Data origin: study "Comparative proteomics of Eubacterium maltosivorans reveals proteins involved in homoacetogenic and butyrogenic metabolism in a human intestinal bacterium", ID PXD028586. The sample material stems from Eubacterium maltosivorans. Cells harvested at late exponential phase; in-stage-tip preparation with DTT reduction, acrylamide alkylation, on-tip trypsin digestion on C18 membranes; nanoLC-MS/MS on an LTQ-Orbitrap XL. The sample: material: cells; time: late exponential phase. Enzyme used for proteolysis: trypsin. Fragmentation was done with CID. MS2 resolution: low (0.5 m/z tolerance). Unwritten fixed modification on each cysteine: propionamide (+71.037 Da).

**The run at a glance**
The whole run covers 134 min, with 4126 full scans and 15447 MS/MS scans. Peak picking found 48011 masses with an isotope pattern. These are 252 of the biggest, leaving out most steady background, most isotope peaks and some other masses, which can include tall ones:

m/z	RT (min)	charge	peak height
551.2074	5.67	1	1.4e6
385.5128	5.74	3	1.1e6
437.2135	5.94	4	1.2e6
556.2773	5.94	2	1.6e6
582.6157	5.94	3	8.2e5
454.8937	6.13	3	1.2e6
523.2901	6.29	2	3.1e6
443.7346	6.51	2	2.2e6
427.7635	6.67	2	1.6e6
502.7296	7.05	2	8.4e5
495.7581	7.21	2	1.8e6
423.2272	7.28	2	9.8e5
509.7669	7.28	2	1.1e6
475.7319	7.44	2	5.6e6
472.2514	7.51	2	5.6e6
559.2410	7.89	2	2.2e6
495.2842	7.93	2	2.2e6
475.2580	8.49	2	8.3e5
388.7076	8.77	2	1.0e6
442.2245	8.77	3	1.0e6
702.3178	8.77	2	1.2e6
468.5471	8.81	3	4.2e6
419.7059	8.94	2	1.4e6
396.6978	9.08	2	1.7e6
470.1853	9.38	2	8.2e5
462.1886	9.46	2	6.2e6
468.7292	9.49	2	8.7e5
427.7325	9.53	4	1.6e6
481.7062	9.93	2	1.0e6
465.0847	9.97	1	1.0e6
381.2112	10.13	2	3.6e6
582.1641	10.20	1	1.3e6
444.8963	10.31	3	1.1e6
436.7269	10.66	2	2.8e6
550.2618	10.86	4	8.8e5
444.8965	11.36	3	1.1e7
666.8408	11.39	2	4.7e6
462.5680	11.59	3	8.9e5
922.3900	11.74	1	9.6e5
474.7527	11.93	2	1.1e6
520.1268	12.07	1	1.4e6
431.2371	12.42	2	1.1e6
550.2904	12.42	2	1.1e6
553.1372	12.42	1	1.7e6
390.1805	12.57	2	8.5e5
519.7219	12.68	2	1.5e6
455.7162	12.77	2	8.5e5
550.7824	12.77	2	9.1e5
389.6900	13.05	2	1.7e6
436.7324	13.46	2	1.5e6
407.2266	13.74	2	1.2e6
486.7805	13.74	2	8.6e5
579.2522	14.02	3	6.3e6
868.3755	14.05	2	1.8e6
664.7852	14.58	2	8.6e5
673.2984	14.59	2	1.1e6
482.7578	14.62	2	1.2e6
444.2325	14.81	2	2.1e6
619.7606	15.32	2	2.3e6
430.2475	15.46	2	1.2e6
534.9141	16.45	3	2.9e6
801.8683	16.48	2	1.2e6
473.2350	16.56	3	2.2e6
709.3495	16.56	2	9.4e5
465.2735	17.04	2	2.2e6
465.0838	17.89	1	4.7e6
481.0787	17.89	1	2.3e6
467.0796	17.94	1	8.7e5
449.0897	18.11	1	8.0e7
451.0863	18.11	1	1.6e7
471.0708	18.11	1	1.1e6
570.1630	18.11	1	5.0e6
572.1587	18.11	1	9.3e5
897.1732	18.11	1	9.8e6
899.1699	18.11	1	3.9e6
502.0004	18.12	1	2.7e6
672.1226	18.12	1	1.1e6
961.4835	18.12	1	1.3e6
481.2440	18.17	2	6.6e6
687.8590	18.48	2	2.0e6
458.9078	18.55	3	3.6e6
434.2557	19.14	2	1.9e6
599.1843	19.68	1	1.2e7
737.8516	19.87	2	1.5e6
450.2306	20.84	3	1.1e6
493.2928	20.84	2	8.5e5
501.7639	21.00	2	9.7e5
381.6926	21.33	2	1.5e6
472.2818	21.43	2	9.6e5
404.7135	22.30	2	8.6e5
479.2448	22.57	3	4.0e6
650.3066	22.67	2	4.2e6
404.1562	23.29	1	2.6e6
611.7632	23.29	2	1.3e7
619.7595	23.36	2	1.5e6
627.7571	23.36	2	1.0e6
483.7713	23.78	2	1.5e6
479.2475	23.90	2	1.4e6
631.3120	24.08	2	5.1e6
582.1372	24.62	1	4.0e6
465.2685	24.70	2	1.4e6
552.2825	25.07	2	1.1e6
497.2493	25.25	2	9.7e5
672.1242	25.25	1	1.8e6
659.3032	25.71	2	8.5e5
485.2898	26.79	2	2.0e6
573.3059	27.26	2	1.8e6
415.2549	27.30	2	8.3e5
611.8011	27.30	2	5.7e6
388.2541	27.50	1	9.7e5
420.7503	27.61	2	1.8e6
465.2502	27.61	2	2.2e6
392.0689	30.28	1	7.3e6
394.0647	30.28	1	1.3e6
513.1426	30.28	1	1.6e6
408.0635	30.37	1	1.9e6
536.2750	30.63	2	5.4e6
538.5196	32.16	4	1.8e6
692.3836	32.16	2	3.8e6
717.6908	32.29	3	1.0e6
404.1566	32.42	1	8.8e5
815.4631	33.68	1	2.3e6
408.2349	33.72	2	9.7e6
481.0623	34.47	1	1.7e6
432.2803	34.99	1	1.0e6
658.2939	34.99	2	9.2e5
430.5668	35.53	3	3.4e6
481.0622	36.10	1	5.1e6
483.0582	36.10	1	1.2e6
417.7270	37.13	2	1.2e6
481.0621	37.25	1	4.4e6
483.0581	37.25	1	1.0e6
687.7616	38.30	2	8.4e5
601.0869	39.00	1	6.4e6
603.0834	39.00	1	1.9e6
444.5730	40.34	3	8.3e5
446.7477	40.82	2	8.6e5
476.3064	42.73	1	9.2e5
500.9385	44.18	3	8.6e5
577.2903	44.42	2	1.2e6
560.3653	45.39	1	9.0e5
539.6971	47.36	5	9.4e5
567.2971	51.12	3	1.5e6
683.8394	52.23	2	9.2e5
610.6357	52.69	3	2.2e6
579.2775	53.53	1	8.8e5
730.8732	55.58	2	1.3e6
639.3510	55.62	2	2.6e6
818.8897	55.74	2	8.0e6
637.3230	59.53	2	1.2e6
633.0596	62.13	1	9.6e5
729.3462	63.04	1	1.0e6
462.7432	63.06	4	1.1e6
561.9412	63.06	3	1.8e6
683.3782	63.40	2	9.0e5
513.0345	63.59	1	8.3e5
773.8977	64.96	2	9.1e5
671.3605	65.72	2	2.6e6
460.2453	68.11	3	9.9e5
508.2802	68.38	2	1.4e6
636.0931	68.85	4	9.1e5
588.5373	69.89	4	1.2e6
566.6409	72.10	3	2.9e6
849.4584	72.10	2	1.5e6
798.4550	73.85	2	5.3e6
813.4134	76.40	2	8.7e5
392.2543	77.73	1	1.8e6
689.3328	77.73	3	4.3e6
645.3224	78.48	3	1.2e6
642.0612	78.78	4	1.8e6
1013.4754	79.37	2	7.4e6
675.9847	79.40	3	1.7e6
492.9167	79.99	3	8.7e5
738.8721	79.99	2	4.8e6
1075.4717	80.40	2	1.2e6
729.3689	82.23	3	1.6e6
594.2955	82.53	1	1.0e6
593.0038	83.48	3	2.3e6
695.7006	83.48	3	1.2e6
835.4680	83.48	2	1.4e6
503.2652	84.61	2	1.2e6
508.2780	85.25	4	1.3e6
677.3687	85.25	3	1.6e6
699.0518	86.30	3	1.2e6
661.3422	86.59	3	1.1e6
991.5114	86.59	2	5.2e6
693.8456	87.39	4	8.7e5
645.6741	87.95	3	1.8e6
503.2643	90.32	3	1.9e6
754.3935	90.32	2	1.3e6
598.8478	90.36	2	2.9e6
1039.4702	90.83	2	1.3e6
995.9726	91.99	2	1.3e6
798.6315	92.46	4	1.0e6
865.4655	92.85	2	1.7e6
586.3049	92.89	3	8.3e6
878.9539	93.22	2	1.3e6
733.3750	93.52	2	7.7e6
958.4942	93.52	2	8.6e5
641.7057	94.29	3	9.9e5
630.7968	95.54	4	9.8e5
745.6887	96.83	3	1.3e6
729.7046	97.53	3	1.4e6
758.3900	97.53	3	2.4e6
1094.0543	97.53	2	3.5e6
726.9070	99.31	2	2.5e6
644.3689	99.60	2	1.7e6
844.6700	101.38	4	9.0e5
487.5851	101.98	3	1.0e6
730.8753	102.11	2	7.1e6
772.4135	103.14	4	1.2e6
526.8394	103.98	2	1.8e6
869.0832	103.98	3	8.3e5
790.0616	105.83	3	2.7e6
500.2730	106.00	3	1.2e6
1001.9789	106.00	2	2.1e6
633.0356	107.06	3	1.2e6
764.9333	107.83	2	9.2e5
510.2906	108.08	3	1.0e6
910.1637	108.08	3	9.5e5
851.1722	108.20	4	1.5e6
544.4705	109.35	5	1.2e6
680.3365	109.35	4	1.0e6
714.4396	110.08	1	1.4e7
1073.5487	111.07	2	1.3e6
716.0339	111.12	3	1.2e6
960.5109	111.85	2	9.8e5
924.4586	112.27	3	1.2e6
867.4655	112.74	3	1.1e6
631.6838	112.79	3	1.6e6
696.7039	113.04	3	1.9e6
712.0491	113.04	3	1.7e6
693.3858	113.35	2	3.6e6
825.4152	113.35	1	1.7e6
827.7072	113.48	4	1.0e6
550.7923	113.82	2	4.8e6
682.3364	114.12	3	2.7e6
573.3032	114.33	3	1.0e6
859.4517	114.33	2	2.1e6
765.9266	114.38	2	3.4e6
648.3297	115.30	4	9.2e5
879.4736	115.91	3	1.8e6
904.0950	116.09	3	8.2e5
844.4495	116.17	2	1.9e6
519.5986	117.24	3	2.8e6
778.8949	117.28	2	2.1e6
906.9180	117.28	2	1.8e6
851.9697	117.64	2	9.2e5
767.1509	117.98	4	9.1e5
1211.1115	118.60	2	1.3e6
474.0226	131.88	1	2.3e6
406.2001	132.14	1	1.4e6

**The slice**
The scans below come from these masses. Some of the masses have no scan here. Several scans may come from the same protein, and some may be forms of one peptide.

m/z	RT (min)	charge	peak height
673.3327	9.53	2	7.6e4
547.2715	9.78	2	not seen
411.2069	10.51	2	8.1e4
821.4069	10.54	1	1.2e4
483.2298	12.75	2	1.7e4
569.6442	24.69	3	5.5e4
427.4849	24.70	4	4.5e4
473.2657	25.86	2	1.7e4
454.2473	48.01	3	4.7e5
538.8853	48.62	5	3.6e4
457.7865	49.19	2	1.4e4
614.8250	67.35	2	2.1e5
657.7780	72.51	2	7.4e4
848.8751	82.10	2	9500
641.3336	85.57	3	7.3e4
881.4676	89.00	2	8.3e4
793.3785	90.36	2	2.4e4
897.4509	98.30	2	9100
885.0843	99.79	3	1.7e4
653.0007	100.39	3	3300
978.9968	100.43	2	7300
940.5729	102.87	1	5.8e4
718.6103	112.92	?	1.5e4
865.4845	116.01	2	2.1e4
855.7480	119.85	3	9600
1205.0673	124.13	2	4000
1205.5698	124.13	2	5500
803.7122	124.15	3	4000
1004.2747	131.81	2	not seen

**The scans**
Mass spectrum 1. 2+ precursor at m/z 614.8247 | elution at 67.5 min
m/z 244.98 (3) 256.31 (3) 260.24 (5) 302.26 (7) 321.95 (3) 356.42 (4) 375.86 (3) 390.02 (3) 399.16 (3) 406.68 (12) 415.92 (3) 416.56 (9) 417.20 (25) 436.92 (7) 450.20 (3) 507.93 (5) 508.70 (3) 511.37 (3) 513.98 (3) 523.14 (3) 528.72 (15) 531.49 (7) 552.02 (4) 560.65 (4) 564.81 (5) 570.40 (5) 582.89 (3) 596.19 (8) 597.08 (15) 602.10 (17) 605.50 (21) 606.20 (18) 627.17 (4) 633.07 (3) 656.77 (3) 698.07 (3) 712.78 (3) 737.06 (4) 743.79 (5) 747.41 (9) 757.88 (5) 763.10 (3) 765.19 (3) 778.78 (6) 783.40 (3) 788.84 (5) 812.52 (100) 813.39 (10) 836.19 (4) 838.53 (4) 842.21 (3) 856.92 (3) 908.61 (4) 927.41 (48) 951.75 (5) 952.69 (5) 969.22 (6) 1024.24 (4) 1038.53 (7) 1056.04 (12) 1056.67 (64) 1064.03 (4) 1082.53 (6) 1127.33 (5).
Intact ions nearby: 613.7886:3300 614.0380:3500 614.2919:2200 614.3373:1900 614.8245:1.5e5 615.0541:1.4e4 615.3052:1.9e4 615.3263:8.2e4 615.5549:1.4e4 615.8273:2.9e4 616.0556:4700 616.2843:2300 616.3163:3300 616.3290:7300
What each peak is: 260.24 [y_2 +LK], 416.56 [y_4 +GV], 531.49 [y_5 +D], 602.10 [y_6 +A], 812.52 [y_8 +PL], 406.68 [y_8++], 927.41 [y_9 +D], 1056.67 [y_10 +E], 528.72 [y_10++], 302.26 [b_3 +TAE], 417.20 [b_4 +D], 1082.53 [b_11], 1038.53 [y_10-H2O], 606.20 [precursor-H2O++]
Best candidate: TAEDPLADGVLK [99%]

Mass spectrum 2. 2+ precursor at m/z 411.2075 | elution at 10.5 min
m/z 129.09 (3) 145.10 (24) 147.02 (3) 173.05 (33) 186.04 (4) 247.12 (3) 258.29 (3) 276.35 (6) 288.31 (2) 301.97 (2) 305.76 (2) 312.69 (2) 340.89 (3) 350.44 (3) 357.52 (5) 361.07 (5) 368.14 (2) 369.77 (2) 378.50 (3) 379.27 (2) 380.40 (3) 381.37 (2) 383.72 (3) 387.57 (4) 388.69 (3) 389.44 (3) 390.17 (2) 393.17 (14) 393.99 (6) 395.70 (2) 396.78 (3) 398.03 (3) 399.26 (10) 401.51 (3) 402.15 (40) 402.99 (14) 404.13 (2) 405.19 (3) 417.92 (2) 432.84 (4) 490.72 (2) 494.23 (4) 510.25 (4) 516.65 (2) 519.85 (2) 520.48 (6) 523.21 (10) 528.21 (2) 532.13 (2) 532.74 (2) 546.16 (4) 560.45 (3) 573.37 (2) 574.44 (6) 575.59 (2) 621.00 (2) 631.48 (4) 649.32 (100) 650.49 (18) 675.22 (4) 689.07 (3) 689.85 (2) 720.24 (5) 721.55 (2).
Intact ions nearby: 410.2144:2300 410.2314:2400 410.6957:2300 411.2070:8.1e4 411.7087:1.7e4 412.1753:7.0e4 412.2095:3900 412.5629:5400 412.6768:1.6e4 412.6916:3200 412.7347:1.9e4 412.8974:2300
What each peak is: 147.02 [y_1 +K], 649.32 [y_5], 720.24 [y_6 +A], 173.05 [b_2 +TA], 301.97 [b_3 +E], 546.16 [b_5 +MI], 675.22 [b_6 +E], 129.09 [y_1-H2O], 528.21 [b_5-H2O], 145.10 [a_2], 402.15 [precursor-H2O++], 650.49 [y_5 isotope]
Best candidate: TAEMIEK [99%]

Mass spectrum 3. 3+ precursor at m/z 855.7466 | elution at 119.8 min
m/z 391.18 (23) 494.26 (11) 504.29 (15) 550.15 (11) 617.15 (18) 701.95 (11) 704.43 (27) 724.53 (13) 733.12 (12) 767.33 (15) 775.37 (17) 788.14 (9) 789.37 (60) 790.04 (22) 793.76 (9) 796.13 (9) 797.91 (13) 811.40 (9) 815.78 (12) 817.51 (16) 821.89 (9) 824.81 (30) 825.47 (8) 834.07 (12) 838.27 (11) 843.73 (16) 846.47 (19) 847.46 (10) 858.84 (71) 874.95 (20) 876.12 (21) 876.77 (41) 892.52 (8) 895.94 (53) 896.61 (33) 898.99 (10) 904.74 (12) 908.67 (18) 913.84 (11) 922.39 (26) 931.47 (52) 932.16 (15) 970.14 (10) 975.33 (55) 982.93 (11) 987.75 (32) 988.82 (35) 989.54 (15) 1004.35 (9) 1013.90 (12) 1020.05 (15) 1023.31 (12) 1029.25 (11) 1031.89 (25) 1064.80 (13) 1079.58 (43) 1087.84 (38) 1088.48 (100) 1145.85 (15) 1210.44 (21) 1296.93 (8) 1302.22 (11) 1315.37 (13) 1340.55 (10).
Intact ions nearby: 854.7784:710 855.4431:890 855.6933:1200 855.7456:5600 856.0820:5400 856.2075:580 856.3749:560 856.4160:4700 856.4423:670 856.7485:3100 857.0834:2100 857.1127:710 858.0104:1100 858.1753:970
What each peak is: 391.18 [y_3 +DEK], 504.29 [y_4 +L], 704.43 [y_6 +SL], 775.37 [y_7 +A], 846.47 [y_8 +A], 988.82 [y_10 +AA], 733.12 [b_13++], 789.37 [b_14++ +I], 824.81 [b_15++ +A], 895.94 [b_17++ +AA], 975.33 [b_19++ +AS], 1031.89 [b_20++ +L], 1088.48 [b_21++ +L], 1145.85 [b_22++ +D], 1210.44 [b_23++ +E], 931.47 [b_8 or b_18++], 847.46 [y_8 isotope]
Best candidate: REDWGTGENAFSNIAAAASLLDEK [99%]

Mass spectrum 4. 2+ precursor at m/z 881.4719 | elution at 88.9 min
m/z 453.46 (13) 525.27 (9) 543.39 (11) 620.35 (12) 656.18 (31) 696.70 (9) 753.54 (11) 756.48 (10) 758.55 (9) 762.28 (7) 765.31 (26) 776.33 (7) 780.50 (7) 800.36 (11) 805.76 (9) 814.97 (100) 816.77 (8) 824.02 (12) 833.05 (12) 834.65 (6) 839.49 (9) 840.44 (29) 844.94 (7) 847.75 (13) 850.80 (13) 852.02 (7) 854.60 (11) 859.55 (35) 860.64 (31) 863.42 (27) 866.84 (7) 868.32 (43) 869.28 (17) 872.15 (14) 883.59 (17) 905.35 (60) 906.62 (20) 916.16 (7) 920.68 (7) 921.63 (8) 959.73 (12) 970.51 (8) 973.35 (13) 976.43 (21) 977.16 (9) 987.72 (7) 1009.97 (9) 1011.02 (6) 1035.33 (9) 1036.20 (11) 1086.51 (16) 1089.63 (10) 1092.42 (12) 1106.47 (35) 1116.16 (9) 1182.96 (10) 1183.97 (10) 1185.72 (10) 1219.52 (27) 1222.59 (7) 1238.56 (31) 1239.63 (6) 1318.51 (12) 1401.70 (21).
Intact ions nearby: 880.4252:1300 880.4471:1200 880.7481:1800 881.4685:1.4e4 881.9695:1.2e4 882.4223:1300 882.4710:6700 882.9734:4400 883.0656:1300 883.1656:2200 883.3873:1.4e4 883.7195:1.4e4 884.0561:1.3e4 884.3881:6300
What each peak is: 1106.47 [y_9], 1219.52 [y_10 +L], 1318.51 [y_11 +V], 656.18 [b_7], 1238.56 [b_12], 1401.70 [b_13 +Y], 814.97 [b_15++ +QV], 525.27 [b_6-H2O], 863.42 [b_9-H2O], 1239.63 [b_12 isotope]
Best candidate: SSGVIVLPKEEVYQVD [99%]

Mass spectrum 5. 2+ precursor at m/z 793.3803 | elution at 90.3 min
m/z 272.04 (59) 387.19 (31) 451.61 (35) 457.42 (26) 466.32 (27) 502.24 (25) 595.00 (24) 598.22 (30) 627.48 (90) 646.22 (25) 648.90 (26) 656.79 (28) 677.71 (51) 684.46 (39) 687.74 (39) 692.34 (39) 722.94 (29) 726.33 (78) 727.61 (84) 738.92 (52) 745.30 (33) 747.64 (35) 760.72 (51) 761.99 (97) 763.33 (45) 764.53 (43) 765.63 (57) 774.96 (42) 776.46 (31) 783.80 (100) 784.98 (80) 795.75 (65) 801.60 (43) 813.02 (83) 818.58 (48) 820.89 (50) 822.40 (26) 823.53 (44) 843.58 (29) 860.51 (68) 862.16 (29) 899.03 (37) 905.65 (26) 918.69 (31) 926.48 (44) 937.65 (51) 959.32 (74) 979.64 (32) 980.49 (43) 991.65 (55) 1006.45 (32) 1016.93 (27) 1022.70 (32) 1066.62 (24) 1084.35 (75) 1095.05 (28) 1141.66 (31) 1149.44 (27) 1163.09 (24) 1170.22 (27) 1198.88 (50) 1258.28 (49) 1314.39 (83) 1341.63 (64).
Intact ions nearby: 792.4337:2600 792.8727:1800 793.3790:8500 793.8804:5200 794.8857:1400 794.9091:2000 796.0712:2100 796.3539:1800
What each peak is: 272.04 [y_2 +PR], 387.19 [y_3 +D], 502.24 [y_4 +D], 745.30 [y_6 +GW], 860.51 [y_7 +D], 959.32 [y_8 +V], 1258.28 [y_11 +EGI], 457.42 [b_4], 726.33 [b_7 +GIV], 1084.35 [b_10 +DGW], 1314.39 [b_12 +DD]
Best candidate: LVDEGIVDGWDDPR [99%]

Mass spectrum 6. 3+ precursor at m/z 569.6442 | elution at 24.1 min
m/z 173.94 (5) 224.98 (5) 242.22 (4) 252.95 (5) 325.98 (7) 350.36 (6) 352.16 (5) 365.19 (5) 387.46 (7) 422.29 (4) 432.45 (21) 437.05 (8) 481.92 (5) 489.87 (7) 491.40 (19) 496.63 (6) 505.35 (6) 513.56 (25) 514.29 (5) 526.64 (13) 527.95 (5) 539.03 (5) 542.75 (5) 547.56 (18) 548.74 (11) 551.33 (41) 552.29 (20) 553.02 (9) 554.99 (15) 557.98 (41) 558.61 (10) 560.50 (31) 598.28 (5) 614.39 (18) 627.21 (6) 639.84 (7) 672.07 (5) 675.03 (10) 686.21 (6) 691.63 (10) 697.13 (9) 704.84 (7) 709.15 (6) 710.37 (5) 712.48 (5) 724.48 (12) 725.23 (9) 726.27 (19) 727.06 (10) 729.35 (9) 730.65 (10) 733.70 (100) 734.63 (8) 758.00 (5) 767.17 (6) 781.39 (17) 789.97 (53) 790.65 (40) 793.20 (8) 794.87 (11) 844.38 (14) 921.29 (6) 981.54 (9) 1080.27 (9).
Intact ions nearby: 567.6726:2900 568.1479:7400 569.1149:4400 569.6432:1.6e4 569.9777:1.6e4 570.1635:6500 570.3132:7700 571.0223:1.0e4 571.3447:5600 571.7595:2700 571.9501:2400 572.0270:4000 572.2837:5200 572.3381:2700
What each peak is: 513.56 [y_4], 614.39 [y_5 +T], 729.35 [y_6 +D], 844.38 [y_7 +D], 981.54 [y_8 +H], 491.40 [y_8++], 704.84 [y_12++], 733.70 [y_13++ +G], 789.97 [y_14++ +I], 242.22 [b_2 +KI], 627.21 [b_6], 726.27 [b_7 +V], 432.45 [b_8++ +H], 489.87 [b_9++ +D], 547.56 [b_10++ +D], 767.17 [b_14++], 724.48 [y_13-H2O++]
Best candidate: KIGQTVVHDDTPQIR [99%]

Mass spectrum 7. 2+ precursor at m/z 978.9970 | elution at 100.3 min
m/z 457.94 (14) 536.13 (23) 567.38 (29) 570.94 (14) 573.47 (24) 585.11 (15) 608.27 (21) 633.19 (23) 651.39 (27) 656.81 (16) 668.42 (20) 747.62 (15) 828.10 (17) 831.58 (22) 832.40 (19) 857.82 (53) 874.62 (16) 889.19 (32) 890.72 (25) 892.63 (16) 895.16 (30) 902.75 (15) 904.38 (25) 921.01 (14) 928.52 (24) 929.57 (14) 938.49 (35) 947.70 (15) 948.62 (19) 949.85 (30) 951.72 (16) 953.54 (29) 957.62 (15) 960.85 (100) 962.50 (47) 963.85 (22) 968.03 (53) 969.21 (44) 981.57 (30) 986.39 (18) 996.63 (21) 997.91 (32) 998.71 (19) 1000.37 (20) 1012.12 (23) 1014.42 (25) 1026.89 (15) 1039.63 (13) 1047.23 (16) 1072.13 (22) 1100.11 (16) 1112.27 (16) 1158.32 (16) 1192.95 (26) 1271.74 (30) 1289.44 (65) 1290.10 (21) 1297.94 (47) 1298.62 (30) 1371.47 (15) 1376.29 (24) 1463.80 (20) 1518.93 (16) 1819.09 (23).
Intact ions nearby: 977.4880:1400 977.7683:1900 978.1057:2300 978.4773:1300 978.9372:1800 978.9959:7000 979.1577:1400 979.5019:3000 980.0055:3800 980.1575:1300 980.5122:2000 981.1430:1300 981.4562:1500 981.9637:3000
What each peak is: 573.47 [y_5], 857.82 [y_8 +NGI], 1192.95 [y_11 +YTA], 1463.80 [y_14 +SSP], 668.42 [b_6], 1271.74 [b_12], 651.39 [b_6-NH3], 928.52 [b_8 or y_9]
Best candidate: TFNMSSPYTANGIVIVSR [90%]

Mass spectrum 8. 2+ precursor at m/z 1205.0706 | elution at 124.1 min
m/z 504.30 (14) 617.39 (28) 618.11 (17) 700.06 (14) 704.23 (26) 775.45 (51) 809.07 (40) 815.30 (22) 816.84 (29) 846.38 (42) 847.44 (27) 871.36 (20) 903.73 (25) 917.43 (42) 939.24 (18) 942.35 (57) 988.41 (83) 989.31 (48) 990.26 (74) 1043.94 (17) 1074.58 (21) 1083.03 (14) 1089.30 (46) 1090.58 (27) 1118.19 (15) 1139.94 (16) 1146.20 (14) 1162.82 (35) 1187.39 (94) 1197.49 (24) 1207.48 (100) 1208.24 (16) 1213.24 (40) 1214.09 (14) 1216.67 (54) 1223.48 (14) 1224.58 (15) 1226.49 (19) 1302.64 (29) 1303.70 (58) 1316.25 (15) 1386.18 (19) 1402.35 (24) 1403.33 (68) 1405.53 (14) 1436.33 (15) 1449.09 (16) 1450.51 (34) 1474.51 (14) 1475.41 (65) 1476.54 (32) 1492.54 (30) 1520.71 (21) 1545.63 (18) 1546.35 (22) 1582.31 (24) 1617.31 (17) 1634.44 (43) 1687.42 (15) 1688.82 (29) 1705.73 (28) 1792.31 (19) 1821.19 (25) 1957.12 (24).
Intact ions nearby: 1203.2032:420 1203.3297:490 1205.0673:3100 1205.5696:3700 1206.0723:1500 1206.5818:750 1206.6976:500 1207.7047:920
Relative to scan 3, this peptide measures about 156.09 Da lighter. The peaks in common include that scan's y_4, y_6, y_7, y_8 and y_10.
What each peak is: 504.30 [y_4], 617.39 [y_5 +L], 704.23 [y_6 +S], 775.45 [y_7 +A], 846.38 [y_8 +A], 917.43 [y_9 +A], 988.41 [y_10 +A], 1302.64 [y_13 +SNI], 1520.71 [y_15 +AF], 990.26 [y_20++], 1083.03 [y_21++ +W], 1492.54 [b_14], 1705.73 [b_17 +AAA], 1197.49 [y_12-H2O], 871.36 [b_8-H2O], 942.35 [b_9-H2O], 1089.30 [b_10-H2O], 1474.51 [b_14-H2O], 1545.63 [b_15-H2O], 618.11 [a_6], 1634.44 [b_16 or y_16], 847.44 [y_8 isotope], 989.31 [y_10 isotope]
Best candidate: EDWGTGENAFSNIAAAASLLDEK [99%]

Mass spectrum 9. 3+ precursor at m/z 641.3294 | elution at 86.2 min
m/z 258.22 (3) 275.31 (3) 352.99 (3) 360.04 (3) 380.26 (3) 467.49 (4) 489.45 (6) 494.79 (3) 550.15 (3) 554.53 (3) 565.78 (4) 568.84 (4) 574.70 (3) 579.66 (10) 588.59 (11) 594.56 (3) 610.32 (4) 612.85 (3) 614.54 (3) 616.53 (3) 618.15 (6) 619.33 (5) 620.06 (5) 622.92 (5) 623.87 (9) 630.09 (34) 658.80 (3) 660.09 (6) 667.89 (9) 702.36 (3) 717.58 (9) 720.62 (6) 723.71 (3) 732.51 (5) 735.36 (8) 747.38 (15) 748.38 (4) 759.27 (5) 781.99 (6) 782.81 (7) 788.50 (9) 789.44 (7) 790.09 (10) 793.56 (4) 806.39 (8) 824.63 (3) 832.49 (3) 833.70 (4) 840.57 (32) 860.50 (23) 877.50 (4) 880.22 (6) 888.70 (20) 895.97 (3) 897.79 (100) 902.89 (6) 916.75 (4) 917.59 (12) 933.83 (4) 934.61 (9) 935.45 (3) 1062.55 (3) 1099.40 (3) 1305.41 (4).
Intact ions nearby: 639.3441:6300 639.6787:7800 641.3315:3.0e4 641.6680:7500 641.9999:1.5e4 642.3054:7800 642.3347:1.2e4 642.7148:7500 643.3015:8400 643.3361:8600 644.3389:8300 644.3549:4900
What each peak is: 275.31 [y_2 +QK], 489.45 [y_4 +TL], 747.38 [y_6 +EE], 860.50 [y_7 +I], 494.79 [y_8++ +K], 594.56 [y_10++ +AQ], 667.89 [y_11++ +F], 732.51 [y_12++ +E], 840.57 [y_14++ +DT], 897.79 [y_15++ +N], 735.36 [b_6], 806.39 [b_7 +A], 934.61 [b_8 +Q], 1062.55 [b_9 +K], 588.59 [b_10++ +I], 717.58 [b_12++ +EE], 824.63 [b_14++ +TL], 258.22 [y_2-NH3], 788.50 [b_7-H2O], 888.70 [b_15++ or y_15-H2O++], 748.38 [y_6 isotope], 935.45 [b_8 isotope]
Best candidate: KNDTEFAQKIEETLQK [99%]

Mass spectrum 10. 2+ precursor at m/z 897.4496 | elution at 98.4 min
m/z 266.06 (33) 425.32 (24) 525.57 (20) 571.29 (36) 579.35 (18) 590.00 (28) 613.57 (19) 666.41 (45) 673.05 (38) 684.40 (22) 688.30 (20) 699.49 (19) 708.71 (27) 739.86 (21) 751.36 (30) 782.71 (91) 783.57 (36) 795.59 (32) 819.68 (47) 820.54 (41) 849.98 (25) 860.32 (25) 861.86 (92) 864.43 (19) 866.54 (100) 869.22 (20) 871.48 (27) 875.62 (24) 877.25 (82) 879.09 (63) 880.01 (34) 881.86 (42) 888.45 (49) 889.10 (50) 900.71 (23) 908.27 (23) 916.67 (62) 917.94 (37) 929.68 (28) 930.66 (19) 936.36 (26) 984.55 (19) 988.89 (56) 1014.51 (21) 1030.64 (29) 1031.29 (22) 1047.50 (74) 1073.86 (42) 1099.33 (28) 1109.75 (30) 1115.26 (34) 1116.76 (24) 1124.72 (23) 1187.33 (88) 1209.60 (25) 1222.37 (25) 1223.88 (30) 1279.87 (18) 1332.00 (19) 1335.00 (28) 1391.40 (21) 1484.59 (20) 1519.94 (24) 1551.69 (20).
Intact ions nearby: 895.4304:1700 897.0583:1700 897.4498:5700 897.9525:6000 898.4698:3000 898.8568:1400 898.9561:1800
What each peak is: 860.32 [y_7], 988.89 [y_8 +K], 1116.76 [y_9 +Q], 1187.33 [y_10 +A], 1047.50 [b_9], 1519.94 [b_13], 590.00 [b_5-NH3], 579.35 [a_5], 888.45 [precursor-H2O++]
Best candidate: NDTEFAQKIEETLQK [99%]

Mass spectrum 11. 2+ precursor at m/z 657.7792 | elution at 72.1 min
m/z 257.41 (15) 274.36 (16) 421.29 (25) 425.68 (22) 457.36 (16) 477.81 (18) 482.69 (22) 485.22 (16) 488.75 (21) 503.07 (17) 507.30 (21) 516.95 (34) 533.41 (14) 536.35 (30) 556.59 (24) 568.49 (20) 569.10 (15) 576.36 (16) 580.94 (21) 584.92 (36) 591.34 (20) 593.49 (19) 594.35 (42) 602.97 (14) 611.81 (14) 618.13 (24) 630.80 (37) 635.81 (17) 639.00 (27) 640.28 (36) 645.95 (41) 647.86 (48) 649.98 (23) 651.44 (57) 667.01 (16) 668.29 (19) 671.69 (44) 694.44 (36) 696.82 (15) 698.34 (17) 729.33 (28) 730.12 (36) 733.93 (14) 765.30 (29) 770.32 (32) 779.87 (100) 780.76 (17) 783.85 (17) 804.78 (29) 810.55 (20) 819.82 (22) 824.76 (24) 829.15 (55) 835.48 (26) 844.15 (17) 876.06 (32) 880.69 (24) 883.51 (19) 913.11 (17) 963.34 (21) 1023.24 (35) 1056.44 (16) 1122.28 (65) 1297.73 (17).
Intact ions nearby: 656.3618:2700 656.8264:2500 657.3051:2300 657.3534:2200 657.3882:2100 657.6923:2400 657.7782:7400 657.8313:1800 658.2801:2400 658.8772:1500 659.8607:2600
What each peak is: 274.36 [y_2 +VR], 421.29 [y_3 +F], 536.35 [y_4 +D], 651.44 [y_5 +D], 1056.44 [y_8 +EFE], 593.49 [y_9++ +E], 507.30 [a_4]
Best candidate: EEEFEDDFVR [99%]

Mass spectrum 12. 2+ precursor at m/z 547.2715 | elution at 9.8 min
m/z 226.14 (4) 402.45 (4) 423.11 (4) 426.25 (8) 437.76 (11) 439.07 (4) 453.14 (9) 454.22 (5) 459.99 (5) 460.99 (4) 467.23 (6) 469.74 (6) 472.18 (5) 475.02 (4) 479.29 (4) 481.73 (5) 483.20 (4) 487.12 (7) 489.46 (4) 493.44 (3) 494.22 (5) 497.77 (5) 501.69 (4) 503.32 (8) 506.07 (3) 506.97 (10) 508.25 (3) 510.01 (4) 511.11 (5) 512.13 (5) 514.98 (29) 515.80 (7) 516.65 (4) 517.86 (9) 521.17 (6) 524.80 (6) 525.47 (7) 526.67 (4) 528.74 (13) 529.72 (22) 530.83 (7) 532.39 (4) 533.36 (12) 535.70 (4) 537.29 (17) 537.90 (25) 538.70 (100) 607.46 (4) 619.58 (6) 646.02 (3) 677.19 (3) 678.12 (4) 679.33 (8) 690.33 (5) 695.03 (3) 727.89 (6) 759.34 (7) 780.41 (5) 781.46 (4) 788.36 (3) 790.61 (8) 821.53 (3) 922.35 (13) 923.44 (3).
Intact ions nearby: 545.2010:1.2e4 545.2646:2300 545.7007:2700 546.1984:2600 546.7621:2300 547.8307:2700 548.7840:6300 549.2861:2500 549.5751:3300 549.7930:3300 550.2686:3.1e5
What each peak is: -
Best candidate: none found

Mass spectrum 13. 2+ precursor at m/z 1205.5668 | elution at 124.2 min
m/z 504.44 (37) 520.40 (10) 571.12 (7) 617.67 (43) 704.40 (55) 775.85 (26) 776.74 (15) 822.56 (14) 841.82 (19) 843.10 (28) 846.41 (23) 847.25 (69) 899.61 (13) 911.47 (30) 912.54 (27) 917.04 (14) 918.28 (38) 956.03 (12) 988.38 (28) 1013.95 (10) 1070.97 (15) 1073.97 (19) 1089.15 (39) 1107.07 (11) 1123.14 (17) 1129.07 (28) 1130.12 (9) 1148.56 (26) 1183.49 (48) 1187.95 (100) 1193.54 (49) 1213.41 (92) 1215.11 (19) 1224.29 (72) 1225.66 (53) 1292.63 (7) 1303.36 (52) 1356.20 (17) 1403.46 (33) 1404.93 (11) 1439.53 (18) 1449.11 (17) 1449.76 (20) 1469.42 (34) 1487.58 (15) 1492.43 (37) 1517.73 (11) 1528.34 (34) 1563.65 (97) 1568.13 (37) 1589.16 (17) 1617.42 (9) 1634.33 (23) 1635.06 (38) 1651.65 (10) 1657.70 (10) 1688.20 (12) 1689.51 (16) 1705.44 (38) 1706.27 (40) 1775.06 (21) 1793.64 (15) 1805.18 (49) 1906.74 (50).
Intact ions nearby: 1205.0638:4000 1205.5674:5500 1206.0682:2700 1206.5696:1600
What each peak is: 504.44 [y_4], 617.67 [y_5 +L], 704.40 [y_6 +S], 846.41 [y_8 +AA], 988.38 [y_10 +AA], 1449.76 [y_14], 1635.06 [y_16 +NA], 1563.65 [b_15], 899.61 [y_9-H2O], 571.12 [b_5-H2O]
Best candidate: EDWGTGENAFSNIAAAASLLDEK via the M+1 peak [90%]

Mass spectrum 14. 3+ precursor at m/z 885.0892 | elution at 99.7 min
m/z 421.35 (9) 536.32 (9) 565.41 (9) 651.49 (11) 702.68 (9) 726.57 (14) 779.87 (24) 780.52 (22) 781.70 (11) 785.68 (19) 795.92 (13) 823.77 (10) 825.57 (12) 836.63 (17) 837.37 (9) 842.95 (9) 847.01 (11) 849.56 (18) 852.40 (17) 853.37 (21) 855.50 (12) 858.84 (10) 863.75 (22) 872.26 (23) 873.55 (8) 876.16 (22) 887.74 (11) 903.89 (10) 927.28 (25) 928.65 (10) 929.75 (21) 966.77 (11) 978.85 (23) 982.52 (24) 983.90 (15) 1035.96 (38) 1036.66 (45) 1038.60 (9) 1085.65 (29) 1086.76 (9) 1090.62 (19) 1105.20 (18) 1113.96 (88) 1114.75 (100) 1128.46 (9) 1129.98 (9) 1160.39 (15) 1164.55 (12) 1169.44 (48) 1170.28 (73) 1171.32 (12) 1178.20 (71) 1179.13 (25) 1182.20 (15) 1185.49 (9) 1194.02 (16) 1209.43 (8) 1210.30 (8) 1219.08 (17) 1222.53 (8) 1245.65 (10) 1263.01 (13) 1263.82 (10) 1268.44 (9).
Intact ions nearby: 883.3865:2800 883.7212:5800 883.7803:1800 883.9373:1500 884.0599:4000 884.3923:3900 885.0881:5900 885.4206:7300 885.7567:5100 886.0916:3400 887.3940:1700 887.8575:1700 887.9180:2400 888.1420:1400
Against scan 11, this peptide measures about 1338.70 Da heavier. Shared peaks include scan 11's y_3 and y_4. Shifted by that mass, divided by the ion's charge: scan 11's y_9++ to 1263.01 (y_22++ here).
What each peak is: 421.35 [y_3 +FVR], 536.32 [y_4 +D], 927.28 [y_7 +FED], 1185.49 [y_9 +EE], 929.75 [y_15++], 978.85 [y_16++ +V], 1035.96 [y_17++ +N], 1085.65 [y_18++ +V], 1113.96 [y_19++ +G], 1178.20 [y_20++ +Q], 1263.01 [y_22++ +GI], 982.52 [b_11]
Best candidate: GAGIQGVNVDAQTKEEEFEDDFVR [99%]

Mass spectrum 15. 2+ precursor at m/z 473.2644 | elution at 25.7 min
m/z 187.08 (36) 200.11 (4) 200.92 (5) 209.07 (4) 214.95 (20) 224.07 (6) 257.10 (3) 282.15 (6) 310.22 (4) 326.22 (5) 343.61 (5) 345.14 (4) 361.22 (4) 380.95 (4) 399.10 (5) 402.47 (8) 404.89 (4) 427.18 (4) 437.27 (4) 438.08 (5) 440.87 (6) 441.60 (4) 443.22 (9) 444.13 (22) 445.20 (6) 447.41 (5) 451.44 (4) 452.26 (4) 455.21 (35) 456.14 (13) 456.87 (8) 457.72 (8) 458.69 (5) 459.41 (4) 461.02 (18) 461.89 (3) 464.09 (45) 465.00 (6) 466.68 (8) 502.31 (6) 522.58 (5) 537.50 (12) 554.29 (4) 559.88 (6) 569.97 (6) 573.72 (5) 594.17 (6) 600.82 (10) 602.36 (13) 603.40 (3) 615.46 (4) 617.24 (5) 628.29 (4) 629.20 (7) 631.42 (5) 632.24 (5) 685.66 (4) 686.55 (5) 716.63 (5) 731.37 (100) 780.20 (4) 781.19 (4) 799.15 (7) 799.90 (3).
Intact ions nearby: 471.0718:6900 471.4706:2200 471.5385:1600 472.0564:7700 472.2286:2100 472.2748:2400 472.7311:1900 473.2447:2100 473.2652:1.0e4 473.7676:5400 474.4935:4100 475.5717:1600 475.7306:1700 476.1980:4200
What each peak is: 602.36 [y_6], 731.37 [y_7 +E], 214.95 [b_2 +TI], 326.22 [b_3-H2O], 455.21 [b_4-H2O], 187.08 [a_2], 464.09 [precursor-H2O++], 456.14 [b_4-H2O isotope], 603.40 [y_6 isotope]
Best candidate: TIEEAAALK [95%]

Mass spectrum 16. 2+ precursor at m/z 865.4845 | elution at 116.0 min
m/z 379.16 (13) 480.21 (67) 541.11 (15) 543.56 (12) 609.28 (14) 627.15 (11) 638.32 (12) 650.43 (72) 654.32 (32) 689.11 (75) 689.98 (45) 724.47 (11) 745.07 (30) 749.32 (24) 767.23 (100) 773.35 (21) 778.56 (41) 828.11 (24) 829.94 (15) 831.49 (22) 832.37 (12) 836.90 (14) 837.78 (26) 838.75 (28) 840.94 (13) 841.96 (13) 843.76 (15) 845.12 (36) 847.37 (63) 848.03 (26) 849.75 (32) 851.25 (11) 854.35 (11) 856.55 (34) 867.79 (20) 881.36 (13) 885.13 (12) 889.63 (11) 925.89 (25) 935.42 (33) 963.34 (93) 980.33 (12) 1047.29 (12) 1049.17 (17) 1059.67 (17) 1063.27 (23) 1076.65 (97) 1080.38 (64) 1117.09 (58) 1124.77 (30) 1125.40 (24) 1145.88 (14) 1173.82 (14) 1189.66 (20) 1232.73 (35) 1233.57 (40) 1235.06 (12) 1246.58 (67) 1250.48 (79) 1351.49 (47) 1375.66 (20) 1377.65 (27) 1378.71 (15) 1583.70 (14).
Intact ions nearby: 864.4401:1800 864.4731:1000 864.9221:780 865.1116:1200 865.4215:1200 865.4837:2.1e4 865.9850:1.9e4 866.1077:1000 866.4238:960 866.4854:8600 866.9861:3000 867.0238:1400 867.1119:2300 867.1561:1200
What each peak is: 379.16 [y_3 +TMK], 480.21 [y_4 +T], 650.43 [y_6 +GI], 778.56 [y_7 +Q], 963.34 [y_9 +NA], 1076.65 [y_10 +L], 1189.66 [y_11 +L], 1246.58 [y_12 +G], 1375.66 [y_13 +E], 745.07 [y_14++ +L], 773.35 [y_15++ +G], 829.94 [y_16++ +L], 541.11 [b_6], 654.32 [b_7 +L], 767.23 [b_8 +L], 881.36 [b_9 +N], 1080.38 [b_11 +AQ], 1250.48 [b_13 +GI], 1351.49 [b_14 +T], 1583.70 [b_16 +TM], 749.32 [b_8-H2O], 856.55 [precursor-H2O++]
Best candidate: ALGLEGLLNAQGITTMK [99%]

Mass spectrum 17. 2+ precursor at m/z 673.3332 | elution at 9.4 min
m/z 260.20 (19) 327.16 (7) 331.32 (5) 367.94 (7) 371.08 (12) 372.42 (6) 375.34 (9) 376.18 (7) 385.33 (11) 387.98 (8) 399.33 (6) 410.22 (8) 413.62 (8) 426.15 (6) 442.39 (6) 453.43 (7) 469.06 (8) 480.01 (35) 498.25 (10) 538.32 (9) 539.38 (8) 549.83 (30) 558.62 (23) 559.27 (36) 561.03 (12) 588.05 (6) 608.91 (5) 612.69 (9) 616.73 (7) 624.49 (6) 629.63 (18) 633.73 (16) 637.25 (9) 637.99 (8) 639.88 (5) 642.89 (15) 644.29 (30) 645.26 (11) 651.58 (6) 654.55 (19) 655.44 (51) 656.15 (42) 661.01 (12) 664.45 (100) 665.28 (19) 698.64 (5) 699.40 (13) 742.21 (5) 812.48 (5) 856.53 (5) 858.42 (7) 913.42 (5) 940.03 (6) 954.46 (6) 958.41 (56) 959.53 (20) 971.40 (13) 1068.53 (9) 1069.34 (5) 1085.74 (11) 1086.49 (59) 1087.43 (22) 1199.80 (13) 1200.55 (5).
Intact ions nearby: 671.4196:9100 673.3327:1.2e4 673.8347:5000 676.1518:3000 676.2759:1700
What each peak is: 260.20 [y_2 +LK], 375.34 [y_3 +D], 561.03 [y_5 +AD], 958.41 [y_9], 480.01 [y_9++], 559.27 [y_11++ +GT], 387.98 [b_4], 856.53 [b_9], 971.40 [b_10 +D], 1086.49 [b_11 +D], 644.29 [y_6-H2O], 549.83 [y_11-H2O++], 371.08 [b_4-NH3], 538.32 [b_6-H2O], 954.46 [b_10-NH3], 1068.53 [b_11-H2O], 664.45 [precursor-H2O++], 645.26 [y_6-H2O isotope], 959.53 [y_9 isotope], 1087.43 [b_11 isotope]
Best candidate: NDGTPAKTADDLK [99%]

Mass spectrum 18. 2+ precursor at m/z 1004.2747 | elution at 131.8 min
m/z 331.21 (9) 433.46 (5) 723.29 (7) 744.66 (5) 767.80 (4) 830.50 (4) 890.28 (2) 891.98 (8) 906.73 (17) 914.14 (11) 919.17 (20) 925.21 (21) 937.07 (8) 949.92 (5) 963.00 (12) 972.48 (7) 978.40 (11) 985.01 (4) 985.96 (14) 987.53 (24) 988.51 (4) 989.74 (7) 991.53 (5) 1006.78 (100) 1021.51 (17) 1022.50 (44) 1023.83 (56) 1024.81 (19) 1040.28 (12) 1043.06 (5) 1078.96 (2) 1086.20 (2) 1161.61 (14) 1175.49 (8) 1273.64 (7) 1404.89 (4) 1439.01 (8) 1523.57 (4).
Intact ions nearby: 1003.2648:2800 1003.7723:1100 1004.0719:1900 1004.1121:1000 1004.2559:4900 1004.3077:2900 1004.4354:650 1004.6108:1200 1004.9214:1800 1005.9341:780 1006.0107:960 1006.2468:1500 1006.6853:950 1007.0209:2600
What each peak is: -
Best candidate: unidentified

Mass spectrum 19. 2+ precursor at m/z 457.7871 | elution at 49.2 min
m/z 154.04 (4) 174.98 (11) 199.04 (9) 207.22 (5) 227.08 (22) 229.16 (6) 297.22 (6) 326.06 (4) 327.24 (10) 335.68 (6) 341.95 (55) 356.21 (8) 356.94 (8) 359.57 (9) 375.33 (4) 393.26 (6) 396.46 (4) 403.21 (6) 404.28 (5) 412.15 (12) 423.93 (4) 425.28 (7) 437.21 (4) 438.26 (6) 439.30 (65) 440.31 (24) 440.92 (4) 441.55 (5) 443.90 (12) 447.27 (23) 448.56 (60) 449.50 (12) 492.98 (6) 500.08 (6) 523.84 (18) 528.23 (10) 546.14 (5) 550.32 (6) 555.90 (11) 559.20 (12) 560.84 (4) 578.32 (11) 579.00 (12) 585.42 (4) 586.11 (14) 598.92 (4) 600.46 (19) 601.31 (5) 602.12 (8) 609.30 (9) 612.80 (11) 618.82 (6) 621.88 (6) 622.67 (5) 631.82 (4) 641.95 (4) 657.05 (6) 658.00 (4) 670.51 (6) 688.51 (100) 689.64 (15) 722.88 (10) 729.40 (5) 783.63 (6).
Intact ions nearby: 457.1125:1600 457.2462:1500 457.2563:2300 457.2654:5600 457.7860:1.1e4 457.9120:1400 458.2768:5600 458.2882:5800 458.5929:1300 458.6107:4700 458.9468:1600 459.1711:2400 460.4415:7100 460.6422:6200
What each peak is: 174.98 [y_1 +R], 559.20 [y_5], 688.51 [y_6 +E], 227.08 [b_2 +IL], 356.21 [b_3 +E], 609.30 [b_6-H2O], 199.04 [a_2], 528.23 [a_5], 448.56 [precursor-H2O++], 689.64 [y_6 isotope]
Best candidate: ILETVALR [45%]

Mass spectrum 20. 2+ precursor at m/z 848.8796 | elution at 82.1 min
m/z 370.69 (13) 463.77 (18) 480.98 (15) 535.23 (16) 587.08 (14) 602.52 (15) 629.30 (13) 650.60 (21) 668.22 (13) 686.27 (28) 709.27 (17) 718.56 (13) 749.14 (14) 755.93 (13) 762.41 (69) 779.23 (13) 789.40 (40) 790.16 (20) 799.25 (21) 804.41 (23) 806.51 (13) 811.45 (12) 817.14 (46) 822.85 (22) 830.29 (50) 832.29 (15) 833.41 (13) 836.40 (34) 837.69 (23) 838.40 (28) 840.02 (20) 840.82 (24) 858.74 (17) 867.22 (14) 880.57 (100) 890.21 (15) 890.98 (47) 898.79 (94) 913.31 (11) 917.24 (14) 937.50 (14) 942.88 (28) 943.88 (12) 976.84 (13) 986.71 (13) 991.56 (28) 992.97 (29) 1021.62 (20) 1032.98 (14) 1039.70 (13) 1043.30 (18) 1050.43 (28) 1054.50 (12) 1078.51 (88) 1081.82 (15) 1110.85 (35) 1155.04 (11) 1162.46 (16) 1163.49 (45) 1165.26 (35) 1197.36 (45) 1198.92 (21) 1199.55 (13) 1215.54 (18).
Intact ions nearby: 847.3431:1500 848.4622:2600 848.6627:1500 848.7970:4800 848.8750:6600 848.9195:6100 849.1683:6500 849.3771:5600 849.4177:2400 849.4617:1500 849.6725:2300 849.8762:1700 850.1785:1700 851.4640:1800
What each peak is: 535.23 [y_4], 709.27 [y_5 +C], 1050.43 [y_9], 1197.36 [y_10 +F], 817.14 [b_8], 1162.46 [b_11 +GNC], 799.25 [b_8-H2O], 840.02 [precursor-H2O++]
Best candidate: EAGELFGLGNCCEGR [99%]

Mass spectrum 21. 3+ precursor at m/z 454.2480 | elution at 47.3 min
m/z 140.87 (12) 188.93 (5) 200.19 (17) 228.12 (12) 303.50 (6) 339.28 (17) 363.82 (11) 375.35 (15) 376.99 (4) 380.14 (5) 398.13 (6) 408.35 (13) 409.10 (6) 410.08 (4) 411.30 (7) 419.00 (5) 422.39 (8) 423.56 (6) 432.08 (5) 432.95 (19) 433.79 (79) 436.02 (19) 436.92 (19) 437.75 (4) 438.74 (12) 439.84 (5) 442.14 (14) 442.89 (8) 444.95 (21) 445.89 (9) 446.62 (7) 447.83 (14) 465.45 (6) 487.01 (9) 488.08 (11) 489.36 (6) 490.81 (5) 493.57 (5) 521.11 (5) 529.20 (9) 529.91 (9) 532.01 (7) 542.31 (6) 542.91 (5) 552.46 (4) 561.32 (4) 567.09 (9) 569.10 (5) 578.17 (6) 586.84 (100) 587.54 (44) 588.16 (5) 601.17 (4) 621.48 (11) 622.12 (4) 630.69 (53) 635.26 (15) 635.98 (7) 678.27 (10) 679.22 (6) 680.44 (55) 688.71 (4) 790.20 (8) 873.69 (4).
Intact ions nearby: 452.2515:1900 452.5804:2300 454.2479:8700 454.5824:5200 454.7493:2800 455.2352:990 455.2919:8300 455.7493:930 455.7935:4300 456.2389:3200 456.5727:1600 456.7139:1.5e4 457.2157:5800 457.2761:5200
What each peak is: 488.08 [y_4], 465.45 [y_8++], 529.20 [y_9++ +Q], 586.84 [y_10++ +D], 630.69 [y_11++ +S], 432.08 [b_4], 561.32 [b_5 +E], 621.48 [y_11-H2O++]
Best candidate: TSDQEKALEVLK [95%]

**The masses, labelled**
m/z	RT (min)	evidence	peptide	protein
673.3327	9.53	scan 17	NDGTPAKTADDLK	Basic amino acid ABC transporter substrate-binding protein (A0A4V1GLN2)
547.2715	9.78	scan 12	unlabelled	-
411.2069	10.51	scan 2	TAEMIEK	Flavin reductase (A0A4P9C682)
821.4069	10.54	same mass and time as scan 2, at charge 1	TAEMIEK	Flavin reductase (A0A4P9C682)
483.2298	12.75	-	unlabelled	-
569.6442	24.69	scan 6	KIGQTVVHDDTPQIR	rpmD
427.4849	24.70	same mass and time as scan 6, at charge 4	KIGQTVVHDDTPQIR	rpmD
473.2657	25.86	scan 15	TIEEAAALK	nifU
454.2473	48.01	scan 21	TSDQEKALEVLK	Amino acid-binding protein (A0A4P9C5E1)
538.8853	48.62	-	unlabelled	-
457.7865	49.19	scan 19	ILETVALR (only a guess)	Type 1 encapsulin shell protein (A0A4P9C5Y2), if the peptide is right
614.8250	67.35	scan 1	TAEDPLADGVLK	Basic amino acid ABC transporter substrate-binding protein (A0A4V1GLN2)
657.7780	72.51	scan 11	EEEFEDDFVR	Type 1 encapsulin shell protein (A0A4P9C5Y2)
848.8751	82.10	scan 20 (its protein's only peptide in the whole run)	EAGELFGLGNCCEGR	Heme-binding protein (A0A4P9C4F3) (rests on one peptide)
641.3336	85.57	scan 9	KNDTEFAQKIEETLQK	Basic amino acid ABC transporter substrate-binding protein (A0A4V1GLN2)
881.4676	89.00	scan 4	SSGVIVLPKEEVYQVD	Amino acid-binding protein (A0A4P9C5E1)
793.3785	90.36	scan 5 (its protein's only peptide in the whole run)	LVDEGIVDGWDDPR	Glutamine--tRNA ligase (A0A4P9C544) (rests on one peptide)
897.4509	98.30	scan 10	NDTEFAQKIEETLQK	Basic amino acid ABC transporter substrate-binding protein (A0A4V1GLN2)
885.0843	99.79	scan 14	GAGIQGVNVDAQTKEEEFEDDFVR	Type 1 encapsulin shell protein (A0A4P9C5Y2)
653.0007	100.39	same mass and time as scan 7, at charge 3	TFNMSSPYTANGIVIVSR	Basic amino acid ABC transporter substrate-binding protein (A0A4V1GLN2)
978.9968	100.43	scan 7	TFNMSSPYTANGIVIVSR	Basic amino acid ABC transporter substrate-binding protein (A0A4V1GLN2)
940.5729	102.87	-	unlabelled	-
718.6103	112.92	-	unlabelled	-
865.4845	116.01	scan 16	ALGLEGLLNAQGITTMK	Type 1 encapsulin shell protein (A0A4P9C5Y2)
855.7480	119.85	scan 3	REDWGTGENAFSNIAAAASLLDEK	Type 1 encapsulin shell protein (A0A4P9C5Y2)
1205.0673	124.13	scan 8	EDWGTGENAFSNIAAAASLLDEK	Type 1 encapsulin shell protein (A0A4P9C5Y2)
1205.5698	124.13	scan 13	EDWGTGENAFSNIAAAASLLDEK via the M+1 peak	Type 1 encapsulin shell protein (A0A4P9C5Y2)
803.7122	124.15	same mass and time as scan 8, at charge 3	EDWGTGENAFSNIAAAASLLDEK	Type 1 encapsulin shell protein (A0A4P9C5Y2)
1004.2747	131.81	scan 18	unlabelled	-

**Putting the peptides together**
- Scans 1, 7, 9, 10 and 17: 5 peptides of Basic amino acid ABC transporter substrate-binding protein (CPZ25_003260, A0A4V1GLN2). These scans cover residues 29-40, 113-143 and 228-243 of its 273 residues.
- Scans 3, 8, 11, 13, 14 and 16: 5 peptides of Type 1 encapsulin shell protein (CPZ25_005460, A0A4P9C5Y2). These scans cover residues 44-67 and 126-166 of its 269 residues. Scan 19 may belong here too.
- Scans 4 and 21: 2 peptides of Amino acid-binding protein (CPZ25_004275, A0A4P9C5E1). These scans cover residues 118-145 of its 145 residues.